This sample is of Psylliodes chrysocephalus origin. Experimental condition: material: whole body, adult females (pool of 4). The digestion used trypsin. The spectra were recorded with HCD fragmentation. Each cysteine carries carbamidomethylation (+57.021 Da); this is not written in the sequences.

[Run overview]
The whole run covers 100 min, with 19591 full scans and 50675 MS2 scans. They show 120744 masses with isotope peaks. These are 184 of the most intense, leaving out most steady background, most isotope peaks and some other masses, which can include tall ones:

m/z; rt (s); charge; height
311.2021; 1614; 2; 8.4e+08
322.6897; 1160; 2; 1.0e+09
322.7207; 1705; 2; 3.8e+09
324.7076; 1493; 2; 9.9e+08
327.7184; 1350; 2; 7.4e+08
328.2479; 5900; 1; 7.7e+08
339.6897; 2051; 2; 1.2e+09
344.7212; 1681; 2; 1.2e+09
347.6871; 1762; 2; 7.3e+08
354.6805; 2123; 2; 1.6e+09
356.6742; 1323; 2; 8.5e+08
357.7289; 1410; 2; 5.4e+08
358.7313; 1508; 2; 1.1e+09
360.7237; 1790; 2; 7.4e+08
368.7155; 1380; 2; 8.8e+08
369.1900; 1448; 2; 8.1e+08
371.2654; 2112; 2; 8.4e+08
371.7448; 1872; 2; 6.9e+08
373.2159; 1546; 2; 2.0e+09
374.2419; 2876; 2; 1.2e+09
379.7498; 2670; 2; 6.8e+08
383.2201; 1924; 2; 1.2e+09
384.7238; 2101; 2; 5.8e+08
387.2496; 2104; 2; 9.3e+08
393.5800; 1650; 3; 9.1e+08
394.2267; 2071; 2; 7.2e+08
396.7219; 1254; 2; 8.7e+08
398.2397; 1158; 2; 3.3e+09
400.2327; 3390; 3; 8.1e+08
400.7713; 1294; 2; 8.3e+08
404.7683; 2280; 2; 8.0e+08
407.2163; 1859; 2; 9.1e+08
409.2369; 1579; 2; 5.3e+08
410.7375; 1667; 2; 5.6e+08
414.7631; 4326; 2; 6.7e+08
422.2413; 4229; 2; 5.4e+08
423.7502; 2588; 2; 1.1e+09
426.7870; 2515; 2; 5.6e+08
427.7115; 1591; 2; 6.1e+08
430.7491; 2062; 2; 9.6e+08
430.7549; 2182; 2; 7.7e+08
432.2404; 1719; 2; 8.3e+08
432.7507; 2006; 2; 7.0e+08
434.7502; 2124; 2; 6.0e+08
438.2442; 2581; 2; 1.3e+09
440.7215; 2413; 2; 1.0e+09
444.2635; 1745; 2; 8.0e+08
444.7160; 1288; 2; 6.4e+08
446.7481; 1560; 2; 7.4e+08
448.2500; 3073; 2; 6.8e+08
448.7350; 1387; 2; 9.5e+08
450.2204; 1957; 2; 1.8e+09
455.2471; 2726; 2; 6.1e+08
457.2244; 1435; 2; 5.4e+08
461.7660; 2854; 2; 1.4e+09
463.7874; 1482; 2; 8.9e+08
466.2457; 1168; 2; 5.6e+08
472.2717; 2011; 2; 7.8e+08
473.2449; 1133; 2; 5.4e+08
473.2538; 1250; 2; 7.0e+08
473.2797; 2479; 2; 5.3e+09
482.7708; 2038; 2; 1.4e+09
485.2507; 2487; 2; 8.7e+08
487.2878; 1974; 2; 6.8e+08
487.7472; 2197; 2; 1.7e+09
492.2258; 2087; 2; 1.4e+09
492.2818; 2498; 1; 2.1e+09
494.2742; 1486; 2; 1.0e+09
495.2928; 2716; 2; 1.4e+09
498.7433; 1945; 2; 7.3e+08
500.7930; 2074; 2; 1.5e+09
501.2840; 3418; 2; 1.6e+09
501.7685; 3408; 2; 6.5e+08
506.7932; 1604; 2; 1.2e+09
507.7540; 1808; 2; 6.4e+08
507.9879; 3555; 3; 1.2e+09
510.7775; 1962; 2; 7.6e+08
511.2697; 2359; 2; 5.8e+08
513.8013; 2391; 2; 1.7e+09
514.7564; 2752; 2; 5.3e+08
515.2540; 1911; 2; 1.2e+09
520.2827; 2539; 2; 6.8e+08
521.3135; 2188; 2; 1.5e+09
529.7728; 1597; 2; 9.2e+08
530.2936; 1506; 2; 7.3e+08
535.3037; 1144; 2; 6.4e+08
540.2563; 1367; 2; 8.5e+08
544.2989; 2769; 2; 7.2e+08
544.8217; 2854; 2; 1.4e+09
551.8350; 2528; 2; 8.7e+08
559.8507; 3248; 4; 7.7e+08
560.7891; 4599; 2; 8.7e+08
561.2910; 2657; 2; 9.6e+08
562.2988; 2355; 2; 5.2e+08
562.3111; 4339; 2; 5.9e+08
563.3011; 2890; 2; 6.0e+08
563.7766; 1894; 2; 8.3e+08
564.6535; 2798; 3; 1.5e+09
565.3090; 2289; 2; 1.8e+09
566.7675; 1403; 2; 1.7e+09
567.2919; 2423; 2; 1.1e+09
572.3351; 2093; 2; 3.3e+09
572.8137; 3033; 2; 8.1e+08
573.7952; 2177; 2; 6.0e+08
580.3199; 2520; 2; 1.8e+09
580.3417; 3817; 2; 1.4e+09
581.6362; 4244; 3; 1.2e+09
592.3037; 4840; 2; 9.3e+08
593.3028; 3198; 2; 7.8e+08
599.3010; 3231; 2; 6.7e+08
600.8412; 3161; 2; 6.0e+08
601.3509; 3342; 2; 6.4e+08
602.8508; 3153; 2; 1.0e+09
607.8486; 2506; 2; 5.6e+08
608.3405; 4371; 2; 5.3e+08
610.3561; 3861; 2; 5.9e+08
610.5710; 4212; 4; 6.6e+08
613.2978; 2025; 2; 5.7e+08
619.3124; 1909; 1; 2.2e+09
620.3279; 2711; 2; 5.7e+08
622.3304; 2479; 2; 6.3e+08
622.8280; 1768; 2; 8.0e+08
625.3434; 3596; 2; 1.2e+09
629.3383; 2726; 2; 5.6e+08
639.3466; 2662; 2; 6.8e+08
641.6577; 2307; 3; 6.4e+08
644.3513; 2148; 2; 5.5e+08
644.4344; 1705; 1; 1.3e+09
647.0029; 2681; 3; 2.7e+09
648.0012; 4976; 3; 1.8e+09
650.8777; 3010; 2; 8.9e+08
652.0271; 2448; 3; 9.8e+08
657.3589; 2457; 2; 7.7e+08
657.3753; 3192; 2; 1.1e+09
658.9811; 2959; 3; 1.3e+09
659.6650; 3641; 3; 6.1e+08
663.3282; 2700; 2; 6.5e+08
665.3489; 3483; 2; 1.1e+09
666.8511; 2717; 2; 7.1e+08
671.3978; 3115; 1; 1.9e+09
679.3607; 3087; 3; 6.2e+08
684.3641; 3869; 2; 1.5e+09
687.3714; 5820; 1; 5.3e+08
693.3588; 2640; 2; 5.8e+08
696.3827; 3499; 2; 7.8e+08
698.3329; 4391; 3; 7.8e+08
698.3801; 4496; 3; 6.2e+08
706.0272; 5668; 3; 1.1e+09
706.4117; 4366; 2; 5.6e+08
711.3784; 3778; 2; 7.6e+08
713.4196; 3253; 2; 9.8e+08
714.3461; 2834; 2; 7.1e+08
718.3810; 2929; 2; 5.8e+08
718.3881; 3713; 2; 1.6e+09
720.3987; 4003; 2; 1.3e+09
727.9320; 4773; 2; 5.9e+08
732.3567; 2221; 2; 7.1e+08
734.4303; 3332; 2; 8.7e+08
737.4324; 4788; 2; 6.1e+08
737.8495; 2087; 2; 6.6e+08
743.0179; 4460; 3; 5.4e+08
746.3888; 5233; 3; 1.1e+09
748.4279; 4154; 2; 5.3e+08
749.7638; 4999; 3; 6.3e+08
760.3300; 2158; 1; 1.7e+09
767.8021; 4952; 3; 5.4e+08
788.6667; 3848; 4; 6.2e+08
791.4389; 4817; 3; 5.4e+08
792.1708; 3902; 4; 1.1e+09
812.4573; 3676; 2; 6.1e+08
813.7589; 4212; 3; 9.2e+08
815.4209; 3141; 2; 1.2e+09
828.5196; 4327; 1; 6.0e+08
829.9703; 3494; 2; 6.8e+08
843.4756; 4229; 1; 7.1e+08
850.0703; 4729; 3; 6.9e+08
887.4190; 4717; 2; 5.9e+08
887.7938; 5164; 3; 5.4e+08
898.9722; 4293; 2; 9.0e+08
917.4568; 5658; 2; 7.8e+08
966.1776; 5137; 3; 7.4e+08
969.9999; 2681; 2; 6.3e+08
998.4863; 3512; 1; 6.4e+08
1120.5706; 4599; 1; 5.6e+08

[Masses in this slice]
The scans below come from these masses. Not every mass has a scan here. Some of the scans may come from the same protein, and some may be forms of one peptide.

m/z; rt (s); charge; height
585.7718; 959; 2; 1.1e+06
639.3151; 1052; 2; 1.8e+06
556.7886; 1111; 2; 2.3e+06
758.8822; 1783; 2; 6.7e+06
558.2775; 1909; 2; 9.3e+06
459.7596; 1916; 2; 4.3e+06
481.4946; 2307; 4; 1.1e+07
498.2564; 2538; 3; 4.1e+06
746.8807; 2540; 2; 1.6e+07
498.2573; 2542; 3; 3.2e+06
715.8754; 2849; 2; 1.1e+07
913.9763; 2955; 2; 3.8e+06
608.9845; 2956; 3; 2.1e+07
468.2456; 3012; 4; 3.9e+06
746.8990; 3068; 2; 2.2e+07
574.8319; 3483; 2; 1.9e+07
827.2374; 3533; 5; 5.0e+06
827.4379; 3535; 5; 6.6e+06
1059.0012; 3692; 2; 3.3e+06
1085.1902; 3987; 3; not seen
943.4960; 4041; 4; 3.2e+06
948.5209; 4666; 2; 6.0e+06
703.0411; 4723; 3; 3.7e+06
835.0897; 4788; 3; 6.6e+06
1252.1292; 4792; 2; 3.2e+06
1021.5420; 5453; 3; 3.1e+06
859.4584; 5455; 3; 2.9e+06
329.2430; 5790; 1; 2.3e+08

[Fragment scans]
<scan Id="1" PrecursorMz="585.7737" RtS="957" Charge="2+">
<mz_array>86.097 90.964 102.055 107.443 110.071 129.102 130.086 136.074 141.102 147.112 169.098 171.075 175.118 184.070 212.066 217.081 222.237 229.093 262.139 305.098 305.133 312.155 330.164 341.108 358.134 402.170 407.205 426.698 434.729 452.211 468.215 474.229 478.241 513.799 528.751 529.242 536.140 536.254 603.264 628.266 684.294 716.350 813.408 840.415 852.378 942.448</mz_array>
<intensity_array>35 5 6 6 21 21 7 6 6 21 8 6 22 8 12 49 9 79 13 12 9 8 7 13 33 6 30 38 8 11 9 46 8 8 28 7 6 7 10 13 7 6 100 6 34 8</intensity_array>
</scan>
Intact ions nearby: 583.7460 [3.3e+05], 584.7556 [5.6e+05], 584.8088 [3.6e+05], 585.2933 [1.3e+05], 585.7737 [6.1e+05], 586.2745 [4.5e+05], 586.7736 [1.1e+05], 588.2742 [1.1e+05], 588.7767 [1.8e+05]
Interpretation: NNEPIEPSDR
P(correct): 99%
Alternatives: nothing close
Peak annotations:
Imm-L/I	86.10
Imm-E	102.06
y1	175.12
b2-NH3	212.07
b2	229.09
b3-NH3	341.11
b3	358.13
y7++	407.21
y4	474.23
y9++	528.75
y5	603.26
y6	716.35
y7	813.41
y8	942.45

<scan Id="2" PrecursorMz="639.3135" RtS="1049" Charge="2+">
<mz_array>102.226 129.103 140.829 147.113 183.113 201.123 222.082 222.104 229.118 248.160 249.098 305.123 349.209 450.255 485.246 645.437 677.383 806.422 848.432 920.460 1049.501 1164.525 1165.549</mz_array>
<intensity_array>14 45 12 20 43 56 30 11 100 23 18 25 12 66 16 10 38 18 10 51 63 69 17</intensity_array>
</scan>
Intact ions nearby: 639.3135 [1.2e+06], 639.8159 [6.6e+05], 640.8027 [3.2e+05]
Interpretation: IDENENITTTK
P(correct): 99%
Alternatives: nothing close
Peak annotations:
y1-H2O	129.10
y1	147.11
a2	201.12
b2	229.12
y2	248.16
y3	349.21
y4	450.26
y6	677.38
y7	806.42
y8	920.46
y9	1049.50
y10	1164.53

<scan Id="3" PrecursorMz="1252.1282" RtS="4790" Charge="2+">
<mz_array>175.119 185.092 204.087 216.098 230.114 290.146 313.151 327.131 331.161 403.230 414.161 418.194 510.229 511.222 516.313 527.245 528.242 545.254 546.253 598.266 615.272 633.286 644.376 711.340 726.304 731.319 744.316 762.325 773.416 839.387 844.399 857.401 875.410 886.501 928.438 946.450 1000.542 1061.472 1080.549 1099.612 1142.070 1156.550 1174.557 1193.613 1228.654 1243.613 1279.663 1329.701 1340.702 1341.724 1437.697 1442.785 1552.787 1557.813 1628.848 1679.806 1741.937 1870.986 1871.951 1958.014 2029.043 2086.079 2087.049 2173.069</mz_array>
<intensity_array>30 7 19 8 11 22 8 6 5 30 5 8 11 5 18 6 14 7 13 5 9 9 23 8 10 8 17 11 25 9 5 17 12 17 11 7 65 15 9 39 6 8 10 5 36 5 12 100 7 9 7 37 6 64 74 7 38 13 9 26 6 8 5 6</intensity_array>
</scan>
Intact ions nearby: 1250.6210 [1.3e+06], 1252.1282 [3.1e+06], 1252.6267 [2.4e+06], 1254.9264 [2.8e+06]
Interpretation: TTQSGASELADITEVNLEQIIDR
P(correct): 99%
Alternatives: nothing close
Peak annotations:
y1	175.12
b2-H2O	185.09
internal QS	216.10
internal TQ	230.11
y2	290.15
b3-H2O	313.15
b3	331.16
y3	403.23
b4	418.19
y4	516.31
b6-H2O	528.24
b6	546.25
b7-H2O	615.27
b7	633.29
y5	644.38
b8-H2O	744.32
b8	762.33
y6	773.42
b9-H2O	857.40
b9	875.41
y7	886.50
b10-H2O	928.44
b10	946.45
y8	1000.54
b11	1061.47
y9	1099.61
y21-H2O++	1142.07
b12-H2O	1156.55
b12	1174.56
y10	1228.65
prec-NH3++	1243.61
y11	1329.70
y12	1442.79
y13	1557.81
y14	1628.85
y15	1741.94
y16	1870.99
y17	1958.01
y18	2029.04
y19	2086.08

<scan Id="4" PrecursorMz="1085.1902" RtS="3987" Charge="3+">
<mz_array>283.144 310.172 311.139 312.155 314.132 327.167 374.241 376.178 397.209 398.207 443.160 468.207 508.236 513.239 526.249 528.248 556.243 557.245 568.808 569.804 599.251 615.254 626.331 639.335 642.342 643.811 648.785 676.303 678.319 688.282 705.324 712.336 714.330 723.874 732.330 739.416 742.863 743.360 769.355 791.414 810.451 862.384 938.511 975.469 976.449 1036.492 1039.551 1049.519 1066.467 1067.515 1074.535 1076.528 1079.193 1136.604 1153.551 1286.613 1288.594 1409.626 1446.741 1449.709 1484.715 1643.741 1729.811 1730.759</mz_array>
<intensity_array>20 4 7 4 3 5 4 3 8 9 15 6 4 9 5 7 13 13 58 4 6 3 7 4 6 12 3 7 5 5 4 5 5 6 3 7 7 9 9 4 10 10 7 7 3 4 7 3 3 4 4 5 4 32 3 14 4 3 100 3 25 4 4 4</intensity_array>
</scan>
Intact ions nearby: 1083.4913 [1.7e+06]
Interpretation: TTEAETVKFECLLSGTPTPDVIWYHNDK selected as M+2
P(correct): 90%
Alternatives: nothing close
Peak annotations:
internal PDV	312.16
b3-H2O	314.13
y3	376.18
internal TPTP	397.21
y4	513.24
b6-H2O	615.25
y10++	643.81
b11++	648.79
y5	676.30
b12++	705.32
b7-H2O	714.33
b7	732.33
y12++	742.86
y12++ isotope	743.36
y6	862.38
y7	975.47
y8	1074.54
y10	1286.61
y12	1484.72
y15	1729.81

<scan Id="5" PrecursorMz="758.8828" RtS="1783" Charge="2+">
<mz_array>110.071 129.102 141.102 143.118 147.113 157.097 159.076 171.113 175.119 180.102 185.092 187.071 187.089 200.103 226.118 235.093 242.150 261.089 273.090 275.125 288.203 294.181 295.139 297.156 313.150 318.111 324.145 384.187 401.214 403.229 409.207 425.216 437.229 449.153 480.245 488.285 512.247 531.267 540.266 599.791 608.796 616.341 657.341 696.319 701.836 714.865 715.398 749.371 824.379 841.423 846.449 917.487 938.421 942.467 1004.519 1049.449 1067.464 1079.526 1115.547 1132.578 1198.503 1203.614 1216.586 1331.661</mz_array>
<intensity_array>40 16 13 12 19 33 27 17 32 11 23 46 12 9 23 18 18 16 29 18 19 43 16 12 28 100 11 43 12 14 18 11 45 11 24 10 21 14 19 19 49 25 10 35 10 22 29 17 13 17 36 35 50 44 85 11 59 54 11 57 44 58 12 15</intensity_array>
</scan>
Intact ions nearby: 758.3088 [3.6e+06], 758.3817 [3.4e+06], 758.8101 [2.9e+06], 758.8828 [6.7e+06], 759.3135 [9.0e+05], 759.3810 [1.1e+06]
Interpretation: SPQAQSAMVNVVER selected as M+1
P(correct): 99%
Alternatives: nothing close
Peak annotations:
a2	157.10
y1	175.12
b2	185.09
b3-H2O	295.14
internal PQA	297.16
b3	313.15
b4	384.19
y3	403.23
internal PQAQ	425.22
b5	512.25
y5	616.34
y12-H2O++	657.34
y13++	714.87
prec-H2O++	749.37
y7	846.45
y8	917.49
y9	1004.52
y10-NH3	1115.55
y10	1132.58
y11	1203.61
y12	1331.66

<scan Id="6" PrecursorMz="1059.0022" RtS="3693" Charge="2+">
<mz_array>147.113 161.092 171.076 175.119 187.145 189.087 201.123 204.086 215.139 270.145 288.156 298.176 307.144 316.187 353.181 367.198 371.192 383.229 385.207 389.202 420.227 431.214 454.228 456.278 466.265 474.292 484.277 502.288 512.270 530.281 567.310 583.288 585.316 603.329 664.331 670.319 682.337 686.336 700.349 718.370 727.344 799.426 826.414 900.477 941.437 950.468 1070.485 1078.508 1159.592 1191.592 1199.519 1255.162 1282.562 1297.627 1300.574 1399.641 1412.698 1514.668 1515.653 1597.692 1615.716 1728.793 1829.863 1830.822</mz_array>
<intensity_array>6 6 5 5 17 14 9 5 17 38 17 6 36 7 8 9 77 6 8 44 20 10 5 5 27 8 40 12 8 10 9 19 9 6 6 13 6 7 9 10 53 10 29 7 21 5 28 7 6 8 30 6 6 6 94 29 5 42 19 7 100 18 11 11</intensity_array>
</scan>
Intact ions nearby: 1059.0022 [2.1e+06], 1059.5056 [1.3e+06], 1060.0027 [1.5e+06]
Interpretation: TSVTITDVTEEDVGSYLCK
P(correct): 99%
Alternatives: nothing close
Peak annotations:
y1	147.11
a2	161.09
b2-H2O	171.08
internal TI-CO	187.15
b2	189.09
internal VT	201.12
internal TI	215.14
b3-H2O	270.15
b3	288.16
internal TIT-H2O	298.18
y2	307.14
internal TIT	316.19
b4-H2O	371.19
b4	389.20
y3	420.23
internal TITD	431.21
a5	474.29
b5-H2O	484.28
b5	502.29
y4	583.29
b6	603.33
y5	670.32
b7-H2O	700.35
b7	718.37
y6	727.34
b8-H2O	799.43
y7	826.41
b9-H2O	900.48
y8	941.44
y9	1070.49
y10	1199.52
y11-H2O	1282.56
y11	1300.57
y12	1399.64
y13	1514.67
y14-H2O	1597.69
y14	1615.72
y15	1728.79
y16	1829.86

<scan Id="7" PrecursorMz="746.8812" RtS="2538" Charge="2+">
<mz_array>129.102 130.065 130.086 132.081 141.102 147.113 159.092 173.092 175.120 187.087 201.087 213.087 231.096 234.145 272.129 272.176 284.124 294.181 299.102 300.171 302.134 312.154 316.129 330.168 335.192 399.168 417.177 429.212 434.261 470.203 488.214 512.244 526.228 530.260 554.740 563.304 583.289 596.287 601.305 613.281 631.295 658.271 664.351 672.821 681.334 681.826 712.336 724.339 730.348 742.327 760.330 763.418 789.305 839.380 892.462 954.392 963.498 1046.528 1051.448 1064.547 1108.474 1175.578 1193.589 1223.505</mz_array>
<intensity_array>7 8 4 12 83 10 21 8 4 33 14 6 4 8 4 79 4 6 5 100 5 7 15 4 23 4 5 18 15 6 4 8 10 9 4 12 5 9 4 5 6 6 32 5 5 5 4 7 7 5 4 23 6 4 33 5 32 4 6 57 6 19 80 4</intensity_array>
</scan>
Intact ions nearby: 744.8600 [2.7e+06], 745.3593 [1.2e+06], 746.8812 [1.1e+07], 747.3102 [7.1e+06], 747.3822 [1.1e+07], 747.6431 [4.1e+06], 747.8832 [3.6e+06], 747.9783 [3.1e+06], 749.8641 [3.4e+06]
Interpretation: LWETAEVTEVTSK
P(correct): 99%
Alternatives: nothing close
Peak annotations:
y1-H2O	129.10
y1-NH3	130.09
y1	147.11
Imm-W	159.09
internal TA	173.09
internal ET-H2O	213.09
internal ET	231.10
y2	234.15
a2	272.18
internal ETA-H2O	284.12
b2	300.17
internal ETA	302.13
internal EVT-H2O	312.15
internal WE	316.13
internal EVT	330.17
y3	335.19
internal WET-H2O	399.17
internal WET	417.18
b3	429.21
y4	434.26
internal WETA	488.21
b4	530.26
y5	563.30
b5-H2O	583.29
y6	664.35
y12-H2O++	681.33
y12-NH3++	681.83
b6-H2O	712.34
y7	763.42
y8	892.46
y9	963.50
y10-H2O	1046.53
y10	1064.55
y11-H2O	1175.58
y11	1193.59
Apparently also in the isolation window: AEAEEQMVEDGPDDQGNMFK, charge 3, m/z 747.31; its peaks: b2 201.09, y2 294.18, y5 596.29, b6 658.27, y6 724.34, b7 789.31, y8 954.39, y9 1051.45, y10 1108.47, y11 1223.51

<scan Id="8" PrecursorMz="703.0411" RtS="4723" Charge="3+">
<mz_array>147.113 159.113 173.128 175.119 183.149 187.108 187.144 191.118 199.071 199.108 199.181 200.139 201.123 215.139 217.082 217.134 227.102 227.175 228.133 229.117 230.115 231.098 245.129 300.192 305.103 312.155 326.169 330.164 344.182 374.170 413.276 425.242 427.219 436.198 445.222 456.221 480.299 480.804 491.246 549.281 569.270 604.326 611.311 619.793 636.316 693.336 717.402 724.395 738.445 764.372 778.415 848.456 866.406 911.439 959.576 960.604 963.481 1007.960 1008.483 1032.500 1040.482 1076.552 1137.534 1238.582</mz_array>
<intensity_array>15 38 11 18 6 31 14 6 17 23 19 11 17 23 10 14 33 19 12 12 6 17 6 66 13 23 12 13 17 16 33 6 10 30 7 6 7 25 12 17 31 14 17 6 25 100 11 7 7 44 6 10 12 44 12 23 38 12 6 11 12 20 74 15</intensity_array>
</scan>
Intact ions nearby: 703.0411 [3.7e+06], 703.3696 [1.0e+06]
Interpretation: SVLLITEITPEFAGSITCR
P(correct): 99%
Alternatives: nothing close
Peak annotations:
a2	159.11
internal SI-CO	173.13
y1	175.12
b2	187.11
internal IT-CO	187.14
internal TP	199.11
internal LL-CO	199.18
internal SI	201.12
internal IT	215.14
internal PE	227.10
internal LL	227.18
internal TE	231.10
b3	300.19
internal ITE-H2O	326.17
internal ITE	344.18
internal PEF	374.17
b4	413.28
y3	436.20
y8++	456.22
y4	549.28
y10++	569.27
y11++	619.79
y5	636.32
y6	693.34
b7-H2O	738.45
y7	764.37
y8	911.44
y9	1040.48
y10	1137.53
y11	1238.58

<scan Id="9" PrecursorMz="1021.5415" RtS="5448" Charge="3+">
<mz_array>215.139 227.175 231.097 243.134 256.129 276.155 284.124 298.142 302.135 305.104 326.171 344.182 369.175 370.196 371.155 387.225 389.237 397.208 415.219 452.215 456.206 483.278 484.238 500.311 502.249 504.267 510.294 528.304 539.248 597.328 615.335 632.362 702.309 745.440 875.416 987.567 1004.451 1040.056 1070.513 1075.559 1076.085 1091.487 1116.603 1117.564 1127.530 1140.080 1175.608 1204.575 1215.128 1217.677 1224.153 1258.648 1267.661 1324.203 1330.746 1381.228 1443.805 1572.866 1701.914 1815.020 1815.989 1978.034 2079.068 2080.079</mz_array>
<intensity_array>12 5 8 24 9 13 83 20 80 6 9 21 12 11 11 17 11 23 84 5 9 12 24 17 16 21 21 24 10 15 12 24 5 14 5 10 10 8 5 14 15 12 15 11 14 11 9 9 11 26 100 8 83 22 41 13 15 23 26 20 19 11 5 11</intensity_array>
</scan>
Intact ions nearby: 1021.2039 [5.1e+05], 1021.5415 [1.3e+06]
Interpretation: ATELLSPAEATYLEEILTEEIIKDIEK selected as M+1
P(correct): 99%
Alternatives: nothing close
Peak annotations:
internal LT	215.14
internal LL	227.18
internal TE	231.10
internal EL	243.13
internal SPA	256.13
y2	276.16
b3-H2O	284.12
internal PAE	298.14
b3	302.14
internal TEL-H2O	326.17
internal TEL	344.18
internal PAEA	369.18
a4	387.23
y3	389.24
b4-H2O	397.21
b4	415.22
a5	500.31
y4	504.27
b5-H2O	510.29
b5	528.30
b6-H2O	597.33
b6	615.34
y5	632.36
y6	745.44
y8	987.57
y17++	1040.06
y18++	1075.56
y9	1116.60
y19++	1140.08
y20++	1175.61
y21-H2O++	1215.13
y10	1217.68
y21++	1224.15
y22-H2O++	1258.65
y22++	1267.66
y23++	1324.20
y11	1330.75
y12	1443.81
y13	1572.87
y14	1701.91
y15	1815.02
y16	1978.03

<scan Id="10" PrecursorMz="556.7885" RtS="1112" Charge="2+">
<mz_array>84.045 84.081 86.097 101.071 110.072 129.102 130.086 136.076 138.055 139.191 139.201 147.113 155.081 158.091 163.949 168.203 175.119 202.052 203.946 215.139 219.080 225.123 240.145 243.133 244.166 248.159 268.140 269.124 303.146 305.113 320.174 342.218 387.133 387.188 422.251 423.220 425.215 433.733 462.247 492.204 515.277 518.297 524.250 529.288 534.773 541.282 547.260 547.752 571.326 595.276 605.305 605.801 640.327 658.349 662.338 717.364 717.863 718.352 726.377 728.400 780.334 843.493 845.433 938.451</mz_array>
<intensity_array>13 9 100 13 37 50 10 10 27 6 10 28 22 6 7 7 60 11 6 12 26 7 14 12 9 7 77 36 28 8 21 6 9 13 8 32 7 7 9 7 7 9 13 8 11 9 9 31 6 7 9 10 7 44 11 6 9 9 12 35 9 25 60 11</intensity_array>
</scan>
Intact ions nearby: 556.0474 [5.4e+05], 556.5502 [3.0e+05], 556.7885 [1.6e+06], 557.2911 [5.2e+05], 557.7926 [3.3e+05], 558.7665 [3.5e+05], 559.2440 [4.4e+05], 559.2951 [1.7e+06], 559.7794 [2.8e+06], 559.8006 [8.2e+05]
Interpretation: (pyro)-QRPTETLER
P(correct): 75%
Alternatives: nothing close
Peak annotations:
a1	84.05
Imm-L/I	86.10
Imm-Q	101.07
y1-NH3	158.09
y1	175.12
a2	240.15
b2	268.14
y7++	423.22
y4	518.30
b5	595.28
y7	845.43
b8	938.45

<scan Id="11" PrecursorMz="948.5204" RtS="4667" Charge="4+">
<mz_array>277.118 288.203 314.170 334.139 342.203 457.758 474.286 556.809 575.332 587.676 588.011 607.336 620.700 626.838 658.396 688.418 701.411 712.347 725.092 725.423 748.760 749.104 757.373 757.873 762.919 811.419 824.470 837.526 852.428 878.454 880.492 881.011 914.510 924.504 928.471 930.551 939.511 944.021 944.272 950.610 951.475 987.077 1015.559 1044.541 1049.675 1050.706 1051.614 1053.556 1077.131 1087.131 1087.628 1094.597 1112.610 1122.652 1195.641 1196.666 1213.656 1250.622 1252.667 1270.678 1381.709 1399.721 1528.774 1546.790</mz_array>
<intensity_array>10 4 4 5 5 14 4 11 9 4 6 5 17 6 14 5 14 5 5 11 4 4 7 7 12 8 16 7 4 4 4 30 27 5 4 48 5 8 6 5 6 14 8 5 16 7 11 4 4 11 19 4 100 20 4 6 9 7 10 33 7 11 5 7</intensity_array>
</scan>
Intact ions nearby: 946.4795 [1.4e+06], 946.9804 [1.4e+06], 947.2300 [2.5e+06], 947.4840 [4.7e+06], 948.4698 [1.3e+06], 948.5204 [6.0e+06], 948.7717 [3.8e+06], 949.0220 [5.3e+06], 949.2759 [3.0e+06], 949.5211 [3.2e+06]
Interpretation: ITKPVQAVLVKPDEEIVLEAAFEGTPTPEITWLR selected as M+1
P(correct): 99%
Alternatives: nothing close
Peak annotations:
internal FE	277.12
y2	288.20
internal LEA	314.17
internal FEG	334.14
internal EIV	342.20
y7++	457.76
y3	474.29
y9++	556.81
y4	575.33
b16+++	587.68
b16+++ isotope	588.01
y10++	607.34
b17+++	620.70
y11-H2O++	626.84
b18+++	658.40
y5	688.42
b19+++	701.41
b20+++	725.09
b20+++ isotope	725.42
b21+++	748.76
b15++	824.47
b8	837.53
b16++	881.01
y7	914.51
b17++	930.55
prec-NH3++++	944.02
prec-NH3++++ isotope	944.27
b9	950.61
b18++	987.08
y8	1015.56
b10	1049.68
b19++	1051.61
b20++	1087.13
b20++ isotope	1087.63
y9-H2O	1094.60
y9	1112.61
b21++	1122.65
y10-H2O	1195.64
y10	1213.66
y11-H2O	1252.67
y11	1270.68
y12-H2O	1381.71
y12	1399.72
y13-H2O	1528.77
y13	1546.79

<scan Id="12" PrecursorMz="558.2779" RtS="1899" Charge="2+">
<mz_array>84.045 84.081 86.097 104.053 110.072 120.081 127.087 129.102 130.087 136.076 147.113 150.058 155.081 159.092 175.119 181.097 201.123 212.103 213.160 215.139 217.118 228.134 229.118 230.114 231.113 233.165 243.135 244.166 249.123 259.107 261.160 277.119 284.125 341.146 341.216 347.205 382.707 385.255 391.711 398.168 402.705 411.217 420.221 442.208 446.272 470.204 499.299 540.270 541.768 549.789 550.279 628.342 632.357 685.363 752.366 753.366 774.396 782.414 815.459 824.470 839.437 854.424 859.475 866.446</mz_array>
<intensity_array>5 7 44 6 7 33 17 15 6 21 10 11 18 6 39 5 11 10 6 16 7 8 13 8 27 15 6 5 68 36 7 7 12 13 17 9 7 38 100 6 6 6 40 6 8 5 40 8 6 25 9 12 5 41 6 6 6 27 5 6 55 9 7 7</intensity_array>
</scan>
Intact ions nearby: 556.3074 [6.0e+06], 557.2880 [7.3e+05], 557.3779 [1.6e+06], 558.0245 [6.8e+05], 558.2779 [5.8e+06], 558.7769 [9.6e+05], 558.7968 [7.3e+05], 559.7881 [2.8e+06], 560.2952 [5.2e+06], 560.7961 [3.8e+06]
Interpretation: EFGPGENPLR
P(correct): 99%
Alternatives: nothing close
Peak annotations:
Imm-E-H2O	84.05
Imm-L/I	86.10
Imm-F	120.08
internal GP-CO	127.09
internal GP	155.08
y1	175.12
internal NP	212.10
a2	249.12
b2-H2O	259.11
b2	277.12
internal PGE	284.13
internal ENP	341.15
y7-H2O++	382.71
y3	385.26
y7++	391.71
internal PGEN	398.17
y8-H2O++	411.22
y8++	420.22
b5-H2O	470.20
y4	499.30
y5	628.34
y6	685.36
y7	782.41
y8	839.44

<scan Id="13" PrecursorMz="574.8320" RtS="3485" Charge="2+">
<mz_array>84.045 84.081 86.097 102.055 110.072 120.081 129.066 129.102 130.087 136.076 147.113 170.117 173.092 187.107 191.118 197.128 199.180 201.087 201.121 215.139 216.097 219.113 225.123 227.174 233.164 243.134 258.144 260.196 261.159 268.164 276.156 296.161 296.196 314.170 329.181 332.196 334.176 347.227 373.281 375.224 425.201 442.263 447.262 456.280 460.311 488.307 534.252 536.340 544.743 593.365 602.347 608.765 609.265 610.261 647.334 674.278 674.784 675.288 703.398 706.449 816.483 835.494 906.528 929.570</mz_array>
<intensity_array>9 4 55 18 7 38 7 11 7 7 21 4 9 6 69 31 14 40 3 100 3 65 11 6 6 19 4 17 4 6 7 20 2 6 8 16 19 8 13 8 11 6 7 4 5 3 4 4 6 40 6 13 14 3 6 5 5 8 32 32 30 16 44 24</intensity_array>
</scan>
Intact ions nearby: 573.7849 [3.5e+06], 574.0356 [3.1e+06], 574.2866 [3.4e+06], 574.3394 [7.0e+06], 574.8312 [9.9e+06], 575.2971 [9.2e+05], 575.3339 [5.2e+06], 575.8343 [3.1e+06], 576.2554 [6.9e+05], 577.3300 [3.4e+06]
Interpretation: EIAEIGYLLK
P(correct): 99%
Alternatives: nothing close
Peak annotations:
Imm-E-H2O	84.05
Imm-K-NH3	84.08
Imm-L/I	86.10
a1	102.06
y1-H2O	129.10
y1-NH3	130.09
Imm-Y	136.08
y1	147.11
internal AE-CO	173.09
internal LL-CO	199.18
internal AE	201.09
a2	215.14
b2-H2O	225.12
internal LL	227.17
b2	243.13
y2	260.20
b3-H2O	296.16
b3	314.17
internal IGY	334.18
y3	373.28
b4-H2O	425.20
internal IGYL	447.26
y4	536.34
y5	593.37
y6	706.45
y7	835.49
y8	906.53

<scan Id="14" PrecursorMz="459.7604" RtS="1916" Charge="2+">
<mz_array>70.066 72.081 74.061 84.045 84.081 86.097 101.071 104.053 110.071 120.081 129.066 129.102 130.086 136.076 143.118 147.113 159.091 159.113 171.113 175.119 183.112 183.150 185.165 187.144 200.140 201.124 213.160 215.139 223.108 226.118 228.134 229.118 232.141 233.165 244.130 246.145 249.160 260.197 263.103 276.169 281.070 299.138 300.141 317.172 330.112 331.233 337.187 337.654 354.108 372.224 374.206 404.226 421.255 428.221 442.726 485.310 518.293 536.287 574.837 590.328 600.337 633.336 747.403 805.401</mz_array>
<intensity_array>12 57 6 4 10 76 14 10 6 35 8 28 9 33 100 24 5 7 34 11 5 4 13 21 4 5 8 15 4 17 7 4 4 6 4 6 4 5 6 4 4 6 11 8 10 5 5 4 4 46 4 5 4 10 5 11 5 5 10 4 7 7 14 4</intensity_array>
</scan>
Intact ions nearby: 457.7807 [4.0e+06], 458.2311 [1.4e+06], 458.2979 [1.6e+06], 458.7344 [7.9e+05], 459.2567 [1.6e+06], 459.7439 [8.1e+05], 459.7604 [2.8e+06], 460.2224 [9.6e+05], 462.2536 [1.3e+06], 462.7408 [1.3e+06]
Interpretation: AVFDIPQK selected as M+1
P(correct): 98%
Alternatives: nothing close
Peak annotations:
Imm-P	70.07
Imm-V	72.08
Imm-Q-NH3	84.05
Imm-K-NH3	84.08
Imm-L/I	86.10
Imm-Q	101.07
Imm-F	120.08
y1-H2O	129.10
y1-NH3	130.09
a2	143.12
y1	147.11
b2	171.11
internal DI-CO	201.12
internal PQ	226.12
internal DI	229.12
internal FD	263.10
y3	372.22
y6++	374.21
y4	485.31
y5	600.34
y6	747.40

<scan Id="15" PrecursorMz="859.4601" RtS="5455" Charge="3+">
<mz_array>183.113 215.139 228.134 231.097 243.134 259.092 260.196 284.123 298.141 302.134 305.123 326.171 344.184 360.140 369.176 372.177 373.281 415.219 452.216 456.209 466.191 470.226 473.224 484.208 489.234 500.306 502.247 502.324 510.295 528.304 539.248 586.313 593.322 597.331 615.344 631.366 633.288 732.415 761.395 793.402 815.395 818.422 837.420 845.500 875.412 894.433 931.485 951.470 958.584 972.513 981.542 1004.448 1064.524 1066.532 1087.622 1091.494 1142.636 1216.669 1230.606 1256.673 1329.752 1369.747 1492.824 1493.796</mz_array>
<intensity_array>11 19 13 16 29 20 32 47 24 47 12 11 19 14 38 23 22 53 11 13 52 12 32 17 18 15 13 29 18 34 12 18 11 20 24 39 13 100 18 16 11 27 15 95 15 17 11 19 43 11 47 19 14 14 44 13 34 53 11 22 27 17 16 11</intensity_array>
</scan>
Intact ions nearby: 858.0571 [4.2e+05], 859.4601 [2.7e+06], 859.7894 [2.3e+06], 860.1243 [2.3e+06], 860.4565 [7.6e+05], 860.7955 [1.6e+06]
Interpretation: ATELLSPAEATYLEEILTEEIIK
P(correct): 99%
Alternatives: nothing close
Peak annotations:
internal LT	215.14
internal TE	231.10
internal EL	243.13
internal EE	259.09
y2	260.20
b3-H2O	284.12
internal PAE	298.14
b3	302.13
internal TEL-H2O	326.17
internal TEL	344.18
internal TEE	360.14
internal PAEA	369.18
internal LEE	372.18
y3	373.28
b4	415.22
internal PAEAT	470.23
internal LTEE	473.22
a5	500.31
y4	502.32
b5-H2O	510.30
b5	528.30
y5	631.37
internal PAEATY	633.29
y6	732.42
y7	845.50
y8	958.58
y17-H2O++	972.51
y9	1087.62
y10	1216.67
y11	1329.75
y12	1492.82

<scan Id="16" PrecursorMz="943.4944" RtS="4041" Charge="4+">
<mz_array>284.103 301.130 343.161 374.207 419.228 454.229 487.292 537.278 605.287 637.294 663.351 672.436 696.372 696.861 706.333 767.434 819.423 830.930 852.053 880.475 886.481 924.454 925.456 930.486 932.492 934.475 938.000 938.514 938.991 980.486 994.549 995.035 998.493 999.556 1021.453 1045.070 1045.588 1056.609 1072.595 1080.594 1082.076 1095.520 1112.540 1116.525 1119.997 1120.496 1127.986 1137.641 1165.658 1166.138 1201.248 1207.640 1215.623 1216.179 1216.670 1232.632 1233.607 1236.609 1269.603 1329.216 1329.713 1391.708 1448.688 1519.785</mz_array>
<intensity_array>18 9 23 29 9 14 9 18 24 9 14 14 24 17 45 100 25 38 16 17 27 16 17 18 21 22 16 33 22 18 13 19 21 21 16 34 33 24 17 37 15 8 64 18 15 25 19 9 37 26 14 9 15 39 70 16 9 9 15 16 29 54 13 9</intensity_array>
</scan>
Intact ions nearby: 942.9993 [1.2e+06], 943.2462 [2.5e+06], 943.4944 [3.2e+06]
Interpretation: STPDHVLTFNPETGLATLEIIKPTPDDEKIYSVK selected as M+2
P(correct): 90%
Alternatives: nothing close
Peak annotations:
b6	637.29
y24+++	886.48
y16++	938.00
b9-H2O	980.49
y17++	994.55
b9	998.49
y18++	1045.07
y19++	1080.59
b10-NH3	1095.52
b10	1112.54
y21++	1165.66
y22-NH3++	1207.64
y22++	1216.18
y22++ isotope	1216.67
y24++	1329.22
y24++ isotope	1329.71
y12	1391.71
y13	1519.79

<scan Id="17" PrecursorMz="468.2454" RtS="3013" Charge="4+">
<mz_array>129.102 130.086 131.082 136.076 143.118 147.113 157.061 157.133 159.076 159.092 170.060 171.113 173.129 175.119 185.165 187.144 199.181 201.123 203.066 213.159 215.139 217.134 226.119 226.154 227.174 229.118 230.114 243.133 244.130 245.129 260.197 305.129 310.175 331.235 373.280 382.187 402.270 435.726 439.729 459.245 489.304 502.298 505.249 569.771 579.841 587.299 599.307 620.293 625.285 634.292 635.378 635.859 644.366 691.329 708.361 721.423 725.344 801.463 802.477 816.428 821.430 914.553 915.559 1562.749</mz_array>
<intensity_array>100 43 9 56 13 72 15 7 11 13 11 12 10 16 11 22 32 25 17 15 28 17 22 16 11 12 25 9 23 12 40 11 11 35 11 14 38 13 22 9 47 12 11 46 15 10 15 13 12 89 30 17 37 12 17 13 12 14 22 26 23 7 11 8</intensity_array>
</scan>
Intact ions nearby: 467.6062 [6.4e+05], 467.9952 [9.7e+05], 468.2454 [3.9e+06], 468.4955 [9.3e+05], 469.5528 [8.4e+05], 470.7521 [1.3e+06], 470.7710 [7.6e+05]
Interpretation: KPEWVTHMEELSAALK selected as M+1
P(correct): 99%
Alternatives: nothing close
Peak annotations:
y1-H2O	129.10
y1-NH3	130.09
y1	147.11
Imm-W	159.09
b2	226.15
internal SAA	230.11
y2	260.20
y3	331.24
y4	402.27
b7++	439.73
y5	489.30
b8++	505.25
b9++	569.77
b10-H2O++	625.29
b10++	634.29
b12-H2O++	725.34

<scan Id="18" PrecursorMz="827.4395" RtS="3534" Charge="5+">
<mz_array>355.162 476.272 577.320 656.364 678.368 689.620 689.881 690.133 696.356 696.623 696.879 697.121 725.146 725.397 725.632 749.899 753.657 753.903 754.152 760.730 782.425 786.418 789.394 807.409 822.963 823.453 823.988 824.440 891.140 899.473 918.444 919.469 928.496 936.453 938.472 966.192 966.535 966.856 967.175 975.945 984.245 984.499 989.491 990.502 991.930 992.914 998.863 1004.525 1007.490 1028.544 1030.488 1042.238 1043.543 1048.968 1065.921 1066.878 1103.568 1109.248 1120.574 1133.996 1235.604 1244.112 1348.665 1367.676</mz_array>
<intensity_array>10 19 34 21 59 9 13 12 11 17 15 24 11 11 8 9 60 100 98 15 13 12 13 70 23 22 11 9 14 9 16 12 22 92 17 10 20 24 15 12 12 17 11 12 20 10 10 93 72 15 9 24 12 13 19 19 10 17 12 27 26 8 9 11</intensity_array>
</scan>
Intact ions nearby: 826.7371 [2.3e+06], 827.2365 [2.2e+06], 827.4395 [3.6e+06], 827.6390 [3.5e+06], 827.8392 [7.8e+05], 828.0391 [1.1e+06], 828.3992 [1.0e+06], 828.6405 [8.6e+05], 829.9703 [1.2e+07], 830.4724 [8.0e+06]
Interpretation: VVVKDDLKEETLFKPEETSKPQEIIDIAEETTTEVK selected as M+2
P(correct): 90%
Alternatives: nothing close
Peak annotations:
internal PQE	355.16
y4	476.27
y5	577.32
b6	656.36
y6	678.37
internal PQEIID	696.36
y7-H2O	789.39
y7	807.41
b14++	822.96
y8-H2O	918.44
b24+++	928.50
y8	936.45
b25+++	966.19
b26+++	1004.53
y9	1007.49
y10	1120.57
y11	1235.60
y22++	1244.11

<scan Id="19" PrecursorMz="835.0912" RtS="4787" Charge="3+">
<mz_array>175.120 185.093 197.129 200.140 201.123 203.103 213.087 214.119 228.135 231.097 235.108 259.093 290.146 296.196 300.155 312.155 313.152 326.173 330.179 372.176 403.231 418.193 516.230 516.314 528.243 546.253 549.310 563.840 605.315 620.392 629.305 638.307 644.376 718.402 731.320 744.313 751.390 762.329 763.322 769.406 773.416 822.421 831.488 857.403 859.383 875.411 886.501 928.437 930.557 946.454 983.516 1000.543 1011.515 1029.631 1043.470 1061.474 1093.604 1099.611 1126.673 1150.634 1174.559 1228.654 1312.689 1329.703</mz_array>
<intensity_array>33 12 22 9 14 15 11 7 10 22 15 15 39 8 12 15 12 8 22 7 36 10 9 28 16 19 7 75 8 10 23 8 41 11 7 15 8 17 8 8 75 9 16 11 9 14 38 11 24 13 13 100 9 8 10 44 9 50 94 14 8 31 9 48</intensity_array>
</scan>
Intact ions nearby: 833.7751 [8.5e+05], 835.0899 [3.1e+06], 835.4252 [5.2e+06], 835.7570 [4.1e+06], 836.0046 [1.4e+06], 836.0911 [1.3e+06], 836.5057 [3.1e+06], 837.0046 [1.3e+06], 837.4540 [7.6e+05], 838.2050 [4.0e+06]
The same neutral mass as scan 3, in a different charge state and at about the same time. Recurring here: that scan's y4, y5, y6, y7, y8, y9, y10 and y11.
Interpretation: TTQSGASELADITEVNLEQIIDR
P(correct): 99%
Alternatives: nothing close
Peak annotations:
y1	175.12
b2-H2O	185.09
internal NL-CO	200.14
b2	203.10
internal TE-H2O	213.09
internal VN	214.12
internal NL	228.14
internal TE	231.10
y2	290.15
internal LAD	300.16
b3-H2O	313.15
y3	403.23
b4	418.19
y4	516.31
b6-H2O	528.24
b6	546.25
y5	644.38
b8-H2O	744.31
b8	762.33
y6	773.42
b9-H2O	857.40
b9	875.41
y7	886.50
b10-H2O	928.44
b10	946.45
y8-NH3	983.52
y8	1000.54
b11-H2O	1043.47
b11	1061.47
y9	1099.61
b12	1174.56
y10	1228.65
y11	1329.70

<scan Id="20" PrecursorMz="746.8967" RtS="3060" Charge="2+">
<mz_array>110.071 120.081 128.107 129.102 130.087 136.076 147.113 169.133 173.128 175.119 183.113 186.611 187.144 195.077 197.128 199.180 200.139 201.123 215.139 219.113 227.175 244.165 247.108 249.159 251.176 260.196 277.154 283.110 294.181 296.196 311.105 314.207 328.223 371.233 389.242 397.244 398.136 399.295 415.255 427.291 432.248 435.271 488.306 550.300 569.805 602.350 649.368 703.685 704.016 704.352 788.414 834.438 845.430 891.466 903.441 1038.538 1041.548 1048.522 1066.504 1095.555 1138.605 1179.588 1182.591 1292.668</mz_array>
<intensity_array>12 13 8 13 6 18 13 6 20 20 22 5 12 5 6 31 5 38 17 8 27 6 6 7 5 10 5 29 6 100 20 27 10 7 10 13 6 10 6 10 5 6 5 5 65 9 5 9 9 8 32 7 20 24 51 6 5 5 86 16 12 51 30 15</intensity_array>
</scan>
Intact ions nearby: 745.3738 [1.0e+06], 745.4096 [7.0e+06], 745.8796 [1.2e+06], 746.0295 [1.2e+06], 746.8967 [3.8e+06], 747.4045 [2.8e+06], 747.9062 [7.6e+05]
Interpretation: VTILYDGENVELK
P(correct): 99%
Alternatives: nothing close
Peak annotations:
y1-H2O	129.10
y1-NH3	130.09
Imm-Y	136.08
y1	147.11
a2	173.13
b2-H2O	183.11
internal TI-CO	187.14
internal TI-H2O	197.13
internal IL-CO	199.18
b2	201.12
internal TI	215.14
internal IL	227.18
internal LY-CO	249.16
y2	260.20
internal LY	277.15
b3-H2O	296.20
b3	314.21
internal TIL	328.22
y3-H2O	371.23
y3	389.24
a4	399.30
b4	427.29
y4	488.31
y5	602.35
y7	788.41
y8	903.44
y9	1066.50
y10	1179.59
y11	1292.67

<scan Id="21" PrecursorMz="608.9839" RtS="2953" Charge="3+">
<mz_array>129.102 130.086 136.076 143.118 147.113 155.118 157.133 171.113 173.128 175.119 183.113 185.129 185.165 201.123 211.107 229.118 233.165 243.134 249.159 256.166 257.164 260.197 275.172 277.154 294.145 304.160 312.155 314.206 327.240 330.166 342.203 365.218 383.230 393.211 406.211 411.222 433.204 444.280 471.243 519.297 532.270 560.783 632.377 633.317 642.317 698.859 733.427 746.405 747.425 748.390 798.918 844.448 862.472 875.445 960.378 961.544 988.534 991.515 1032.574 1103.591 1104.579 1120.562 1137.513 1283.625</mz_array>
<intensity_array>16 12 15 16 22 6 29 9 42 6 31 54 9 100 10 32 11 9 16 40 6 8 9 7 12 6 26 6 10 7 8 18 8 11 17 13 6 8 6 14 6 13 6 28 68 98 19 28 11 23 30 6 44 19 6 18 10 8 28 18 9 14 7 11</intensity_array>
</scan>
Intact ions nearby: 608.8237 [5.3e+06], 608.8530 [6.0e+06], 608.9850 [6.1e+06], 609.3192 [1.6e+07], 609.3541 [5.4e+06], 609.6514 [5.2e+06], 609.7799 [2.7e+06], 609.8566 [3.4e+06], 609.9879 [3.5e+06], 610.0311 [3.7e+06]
Interpretation: EVTVLYEEDRFPSLK
P(correct): 99%
Alternatives: nothing close
Peak annotations:
y1-H2O	129.10
y1-NH3	130.09
Imm-Y	136.08
y1	147.11
a2	201.12
b2-H2O	211.11
b2	229.12
internal LY-CO	249.16
y2	260.20
internal LY	277.15
b3-H2O	312.16
internal TVL	314.21
b3	330.17
b4-H2O	411.22
y4	444.28
y9++	560.78
y10-H2O++	633.32
y10++	642.32
y11++	698.86
y12++	748.39
y13++	798.92
y7	862.47
y8	991.52
y9	1120.56
y10	1283.63
Apparently also in the isolation window: LDLELTVEER, charge 2, m/z 608.82; its peaks: y1 175.12, y2 304.16, b3 342.20, y3 433.20, b4 471.24, y4 532.27, y6 746.41, y7 875.45, y8 988.53

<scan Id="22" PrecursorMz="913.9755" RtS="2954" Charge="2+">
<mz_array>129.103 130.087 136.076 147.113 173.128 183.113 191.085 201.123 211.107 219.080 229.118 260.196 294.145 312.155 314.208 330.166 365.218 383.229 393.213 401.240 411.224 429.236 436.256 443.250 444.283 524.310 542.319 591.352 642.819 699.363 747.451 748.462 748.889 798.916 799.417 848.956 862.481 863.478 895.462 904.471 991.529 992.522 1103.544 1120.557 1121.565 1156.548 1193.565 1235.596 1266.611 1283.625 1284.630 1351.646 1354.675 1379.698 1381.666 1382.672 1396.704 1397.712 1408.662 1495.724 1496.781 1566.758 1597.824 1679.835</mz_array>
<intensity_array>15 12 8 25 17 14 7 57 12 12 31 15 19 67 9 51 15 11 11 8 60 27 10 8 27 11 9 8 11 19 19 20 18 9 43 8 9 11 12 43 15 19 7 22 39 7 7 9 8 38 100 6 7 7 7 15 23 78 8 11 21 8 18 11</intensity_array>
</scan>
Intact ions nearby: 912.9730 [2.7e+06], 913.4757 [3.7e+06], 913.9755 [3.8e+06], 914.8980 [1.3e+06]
Interpretation: EVTVLYEEDRFPSLK selected as M+2
P(correct): 99%
Alternatives: nothing close
Peak annotations:
y1-H2O	129.10
y1-NH3	130.09
Imm-Y	136.08
y1	147.11
a2	201.12
b2-H2O	211.11
b2	229.12
y2	260.20
b3-H2O	312.16
internal TVL	314.21
b3	330.17
a4	401.24
b4-H2O	411.22
b4	429.24
y4	444.28
b5-H2O	524.31
b5	542.32
y5	591.35
y6	747.45
y13++	798.92
y13++ isotope	799.42
y7	862.48
y7 isotope	863.48
y8	991.53
y9-NH3	1103.54
y9	1120.56
y9 isotope	1121.57
y10-NH3	1266.61
y10	1283.63
y10 isotope	1284.63
y11-NH3	1379.70
b11	1381.67
b11 isotope	1382.67
y11	1396.70
y11 isotope	1397.71

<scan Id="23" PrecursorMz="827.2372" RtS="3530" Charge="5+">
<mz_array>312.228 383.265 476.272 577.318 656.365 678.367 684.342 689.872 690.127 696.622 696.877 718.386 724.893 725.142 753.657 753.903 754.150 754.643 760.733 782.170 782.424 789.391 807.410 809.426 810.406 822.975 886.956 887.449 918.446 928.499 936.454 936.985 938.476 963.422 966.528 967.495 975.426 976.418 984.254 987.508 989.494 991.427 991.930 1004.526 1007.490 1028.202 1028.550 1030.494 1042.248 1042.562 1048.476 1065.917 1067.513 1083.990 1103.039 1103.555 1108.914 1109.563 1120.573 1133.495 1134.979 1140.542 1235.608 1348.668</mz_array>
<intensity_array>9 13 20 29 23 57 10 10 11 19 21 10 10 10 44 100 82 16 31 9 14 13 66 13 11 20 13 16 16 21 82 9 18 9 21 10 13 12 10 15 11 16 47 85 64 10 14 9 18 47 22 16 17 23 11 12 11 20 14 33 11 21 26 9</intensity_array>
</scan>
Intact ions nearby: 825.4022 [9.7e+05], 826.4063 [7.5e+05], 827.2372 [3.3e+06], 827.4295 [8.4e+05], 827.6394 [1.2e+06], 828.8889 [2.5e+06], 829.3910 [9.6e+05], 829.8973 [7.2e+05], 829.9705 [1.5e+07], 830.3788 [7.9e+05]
Interpretation: VVVKDDLKEETLFKPEETSKPQEIIDIAEETTTEVK selected as M+1
P(correct): 90%
Alternatives: nothing close
Peak annotations:
y4	476.27
y5	577.32
b6	656.37
y6	678.37
y7-H2O	789.39
y7	807.41
b14++	822.98
y8-H2O	918.45
b24+++	928.50
y8	936.45
y9-H2O	989.49
b26+++	1004.53
y9	1007.49
b27+++	1042.25
b18-NH3++	1042.56
b28+++	1065.92
y10-NH3	1103.56
b29+++	1108.91
y10	1120.57
y11	1235.61
y12	1348.67

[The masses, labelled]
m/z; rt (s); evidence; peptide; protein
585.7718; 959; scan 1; NNEPIEPSDR; Titin (A0A9P0D7V0)
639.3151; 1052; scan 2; IDENENITTTK; Titin (A0A9P0D7V0)
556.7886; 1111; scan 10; (pyro)-QRPTETLER (uncertain); Titin (A0A9P0D7V0), if the peptide is right
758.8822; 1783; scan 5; SPQAQSAMVNVVER selected as M+1; Titin (A0A9P0D7V0)
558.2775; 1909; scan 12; EFGPGENPLR; Titin (A0A9P0D7V0)
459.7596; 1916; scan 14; AVFDIPQK selected as M+1; Titin (A0A9P0D7V0)
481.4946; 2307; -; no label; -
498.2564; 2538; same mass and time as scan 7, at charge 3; LWETAEVTEVTSK; Titin (A0A9P0D7V0)
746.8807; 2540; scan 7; LWETAEVTEVTSK; Titin (A0A9P0D7V0)
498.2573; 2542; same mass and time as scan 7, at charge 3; LWETAEVTEVTSK; Titin (A0A9P0D7V0)
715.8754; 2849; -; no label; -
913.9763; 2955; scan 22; EVTVLYEEDRFPSLK selected as M+2; Titin (A0A9P0D7V0)
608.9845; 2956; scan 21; EVTVLYEEDRFPSLK; Titin (A0A9P0D7V0)
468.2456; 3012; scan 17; KPEWVTHMEELSAALK selected as M+1; Titin (A0A9P0D7V0)
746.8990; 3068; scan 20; VTILYDGENVELK; Titin (A0A9P0D7V0)
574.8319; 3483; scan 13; EIAEIGYLLK; Titin (A0A9P0D7V0)
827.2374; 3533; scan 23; VVVKDDLKEETLFKPEETSKPQEIIDIAEETTTEVK selected as M+1; Titin (A0A9P0D7V0)
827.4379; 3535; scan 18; VVVKDDLKEETLFKPEETSKPQEIIDIAEETTTEVK selected as M+2; Titin (A0A9P0D7V0)
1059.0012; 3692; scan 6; TSVTITDVTEEDVGSYLCK; Titin (A0A9P0D7V0)
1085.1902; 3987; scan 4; TTEAETVKFECLLSGTPTPDVIWYHNDK selected as M+2; Titin (A0A9P0D7V0)
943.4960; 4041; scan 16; STPDHVLTFNPETGLATLEIIKPTPDDEKIYSVK selected as M+2; Titin (A0A9P0D7V0)
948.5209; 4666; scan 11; ITKPVQAVLVKPDEEIVLEAAFEGTPTPEITWLR selected as M+1; Titin (A0A9P0D7V0)
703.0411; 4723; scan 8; SVLLITEITPEFAGSITCR; Titin (A0A9P0D7V0)
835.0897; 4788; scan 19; TTQSGASELADITEVNLEQIIDR; Titin (A0A9P0D7V0)
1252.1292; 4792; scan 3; TTQSGASELADITEVNLEQIIDR; Titin (A0A9P0D7V0)
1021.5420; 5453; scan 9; ATELLSPAEATYLEEILTEEIIKDIEK selected as M+1; Titin (A0A9P0D7V0)
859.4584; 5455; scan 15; ATELLSPAEATYLEEILTEEIIK; Titin (A0A9P0D7V0)
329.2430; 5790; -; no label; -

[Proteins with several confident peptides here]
- Scans 1, 2, 3, 4, 5, 6, 7, 8, 9, 11, 12, 13, 14, 15, 16, 17, 18, 19, 20, 21, 22 and 23: 19 peptides of Titin (PSYICH_LOCUS13790, A0A9P0D7V0). These scans cover residues 189-199, 678-713, 1712-1719, 2154-2187, 2220-2253, 2374-2392, 2661-2676, 2693-2720, 2737-2755, 2878-2904, 2915-2937, 2964-2983, 2990-3018, 3076-3088 and 3166-3188 of its 3948 residues. Scan 10 may belong here too.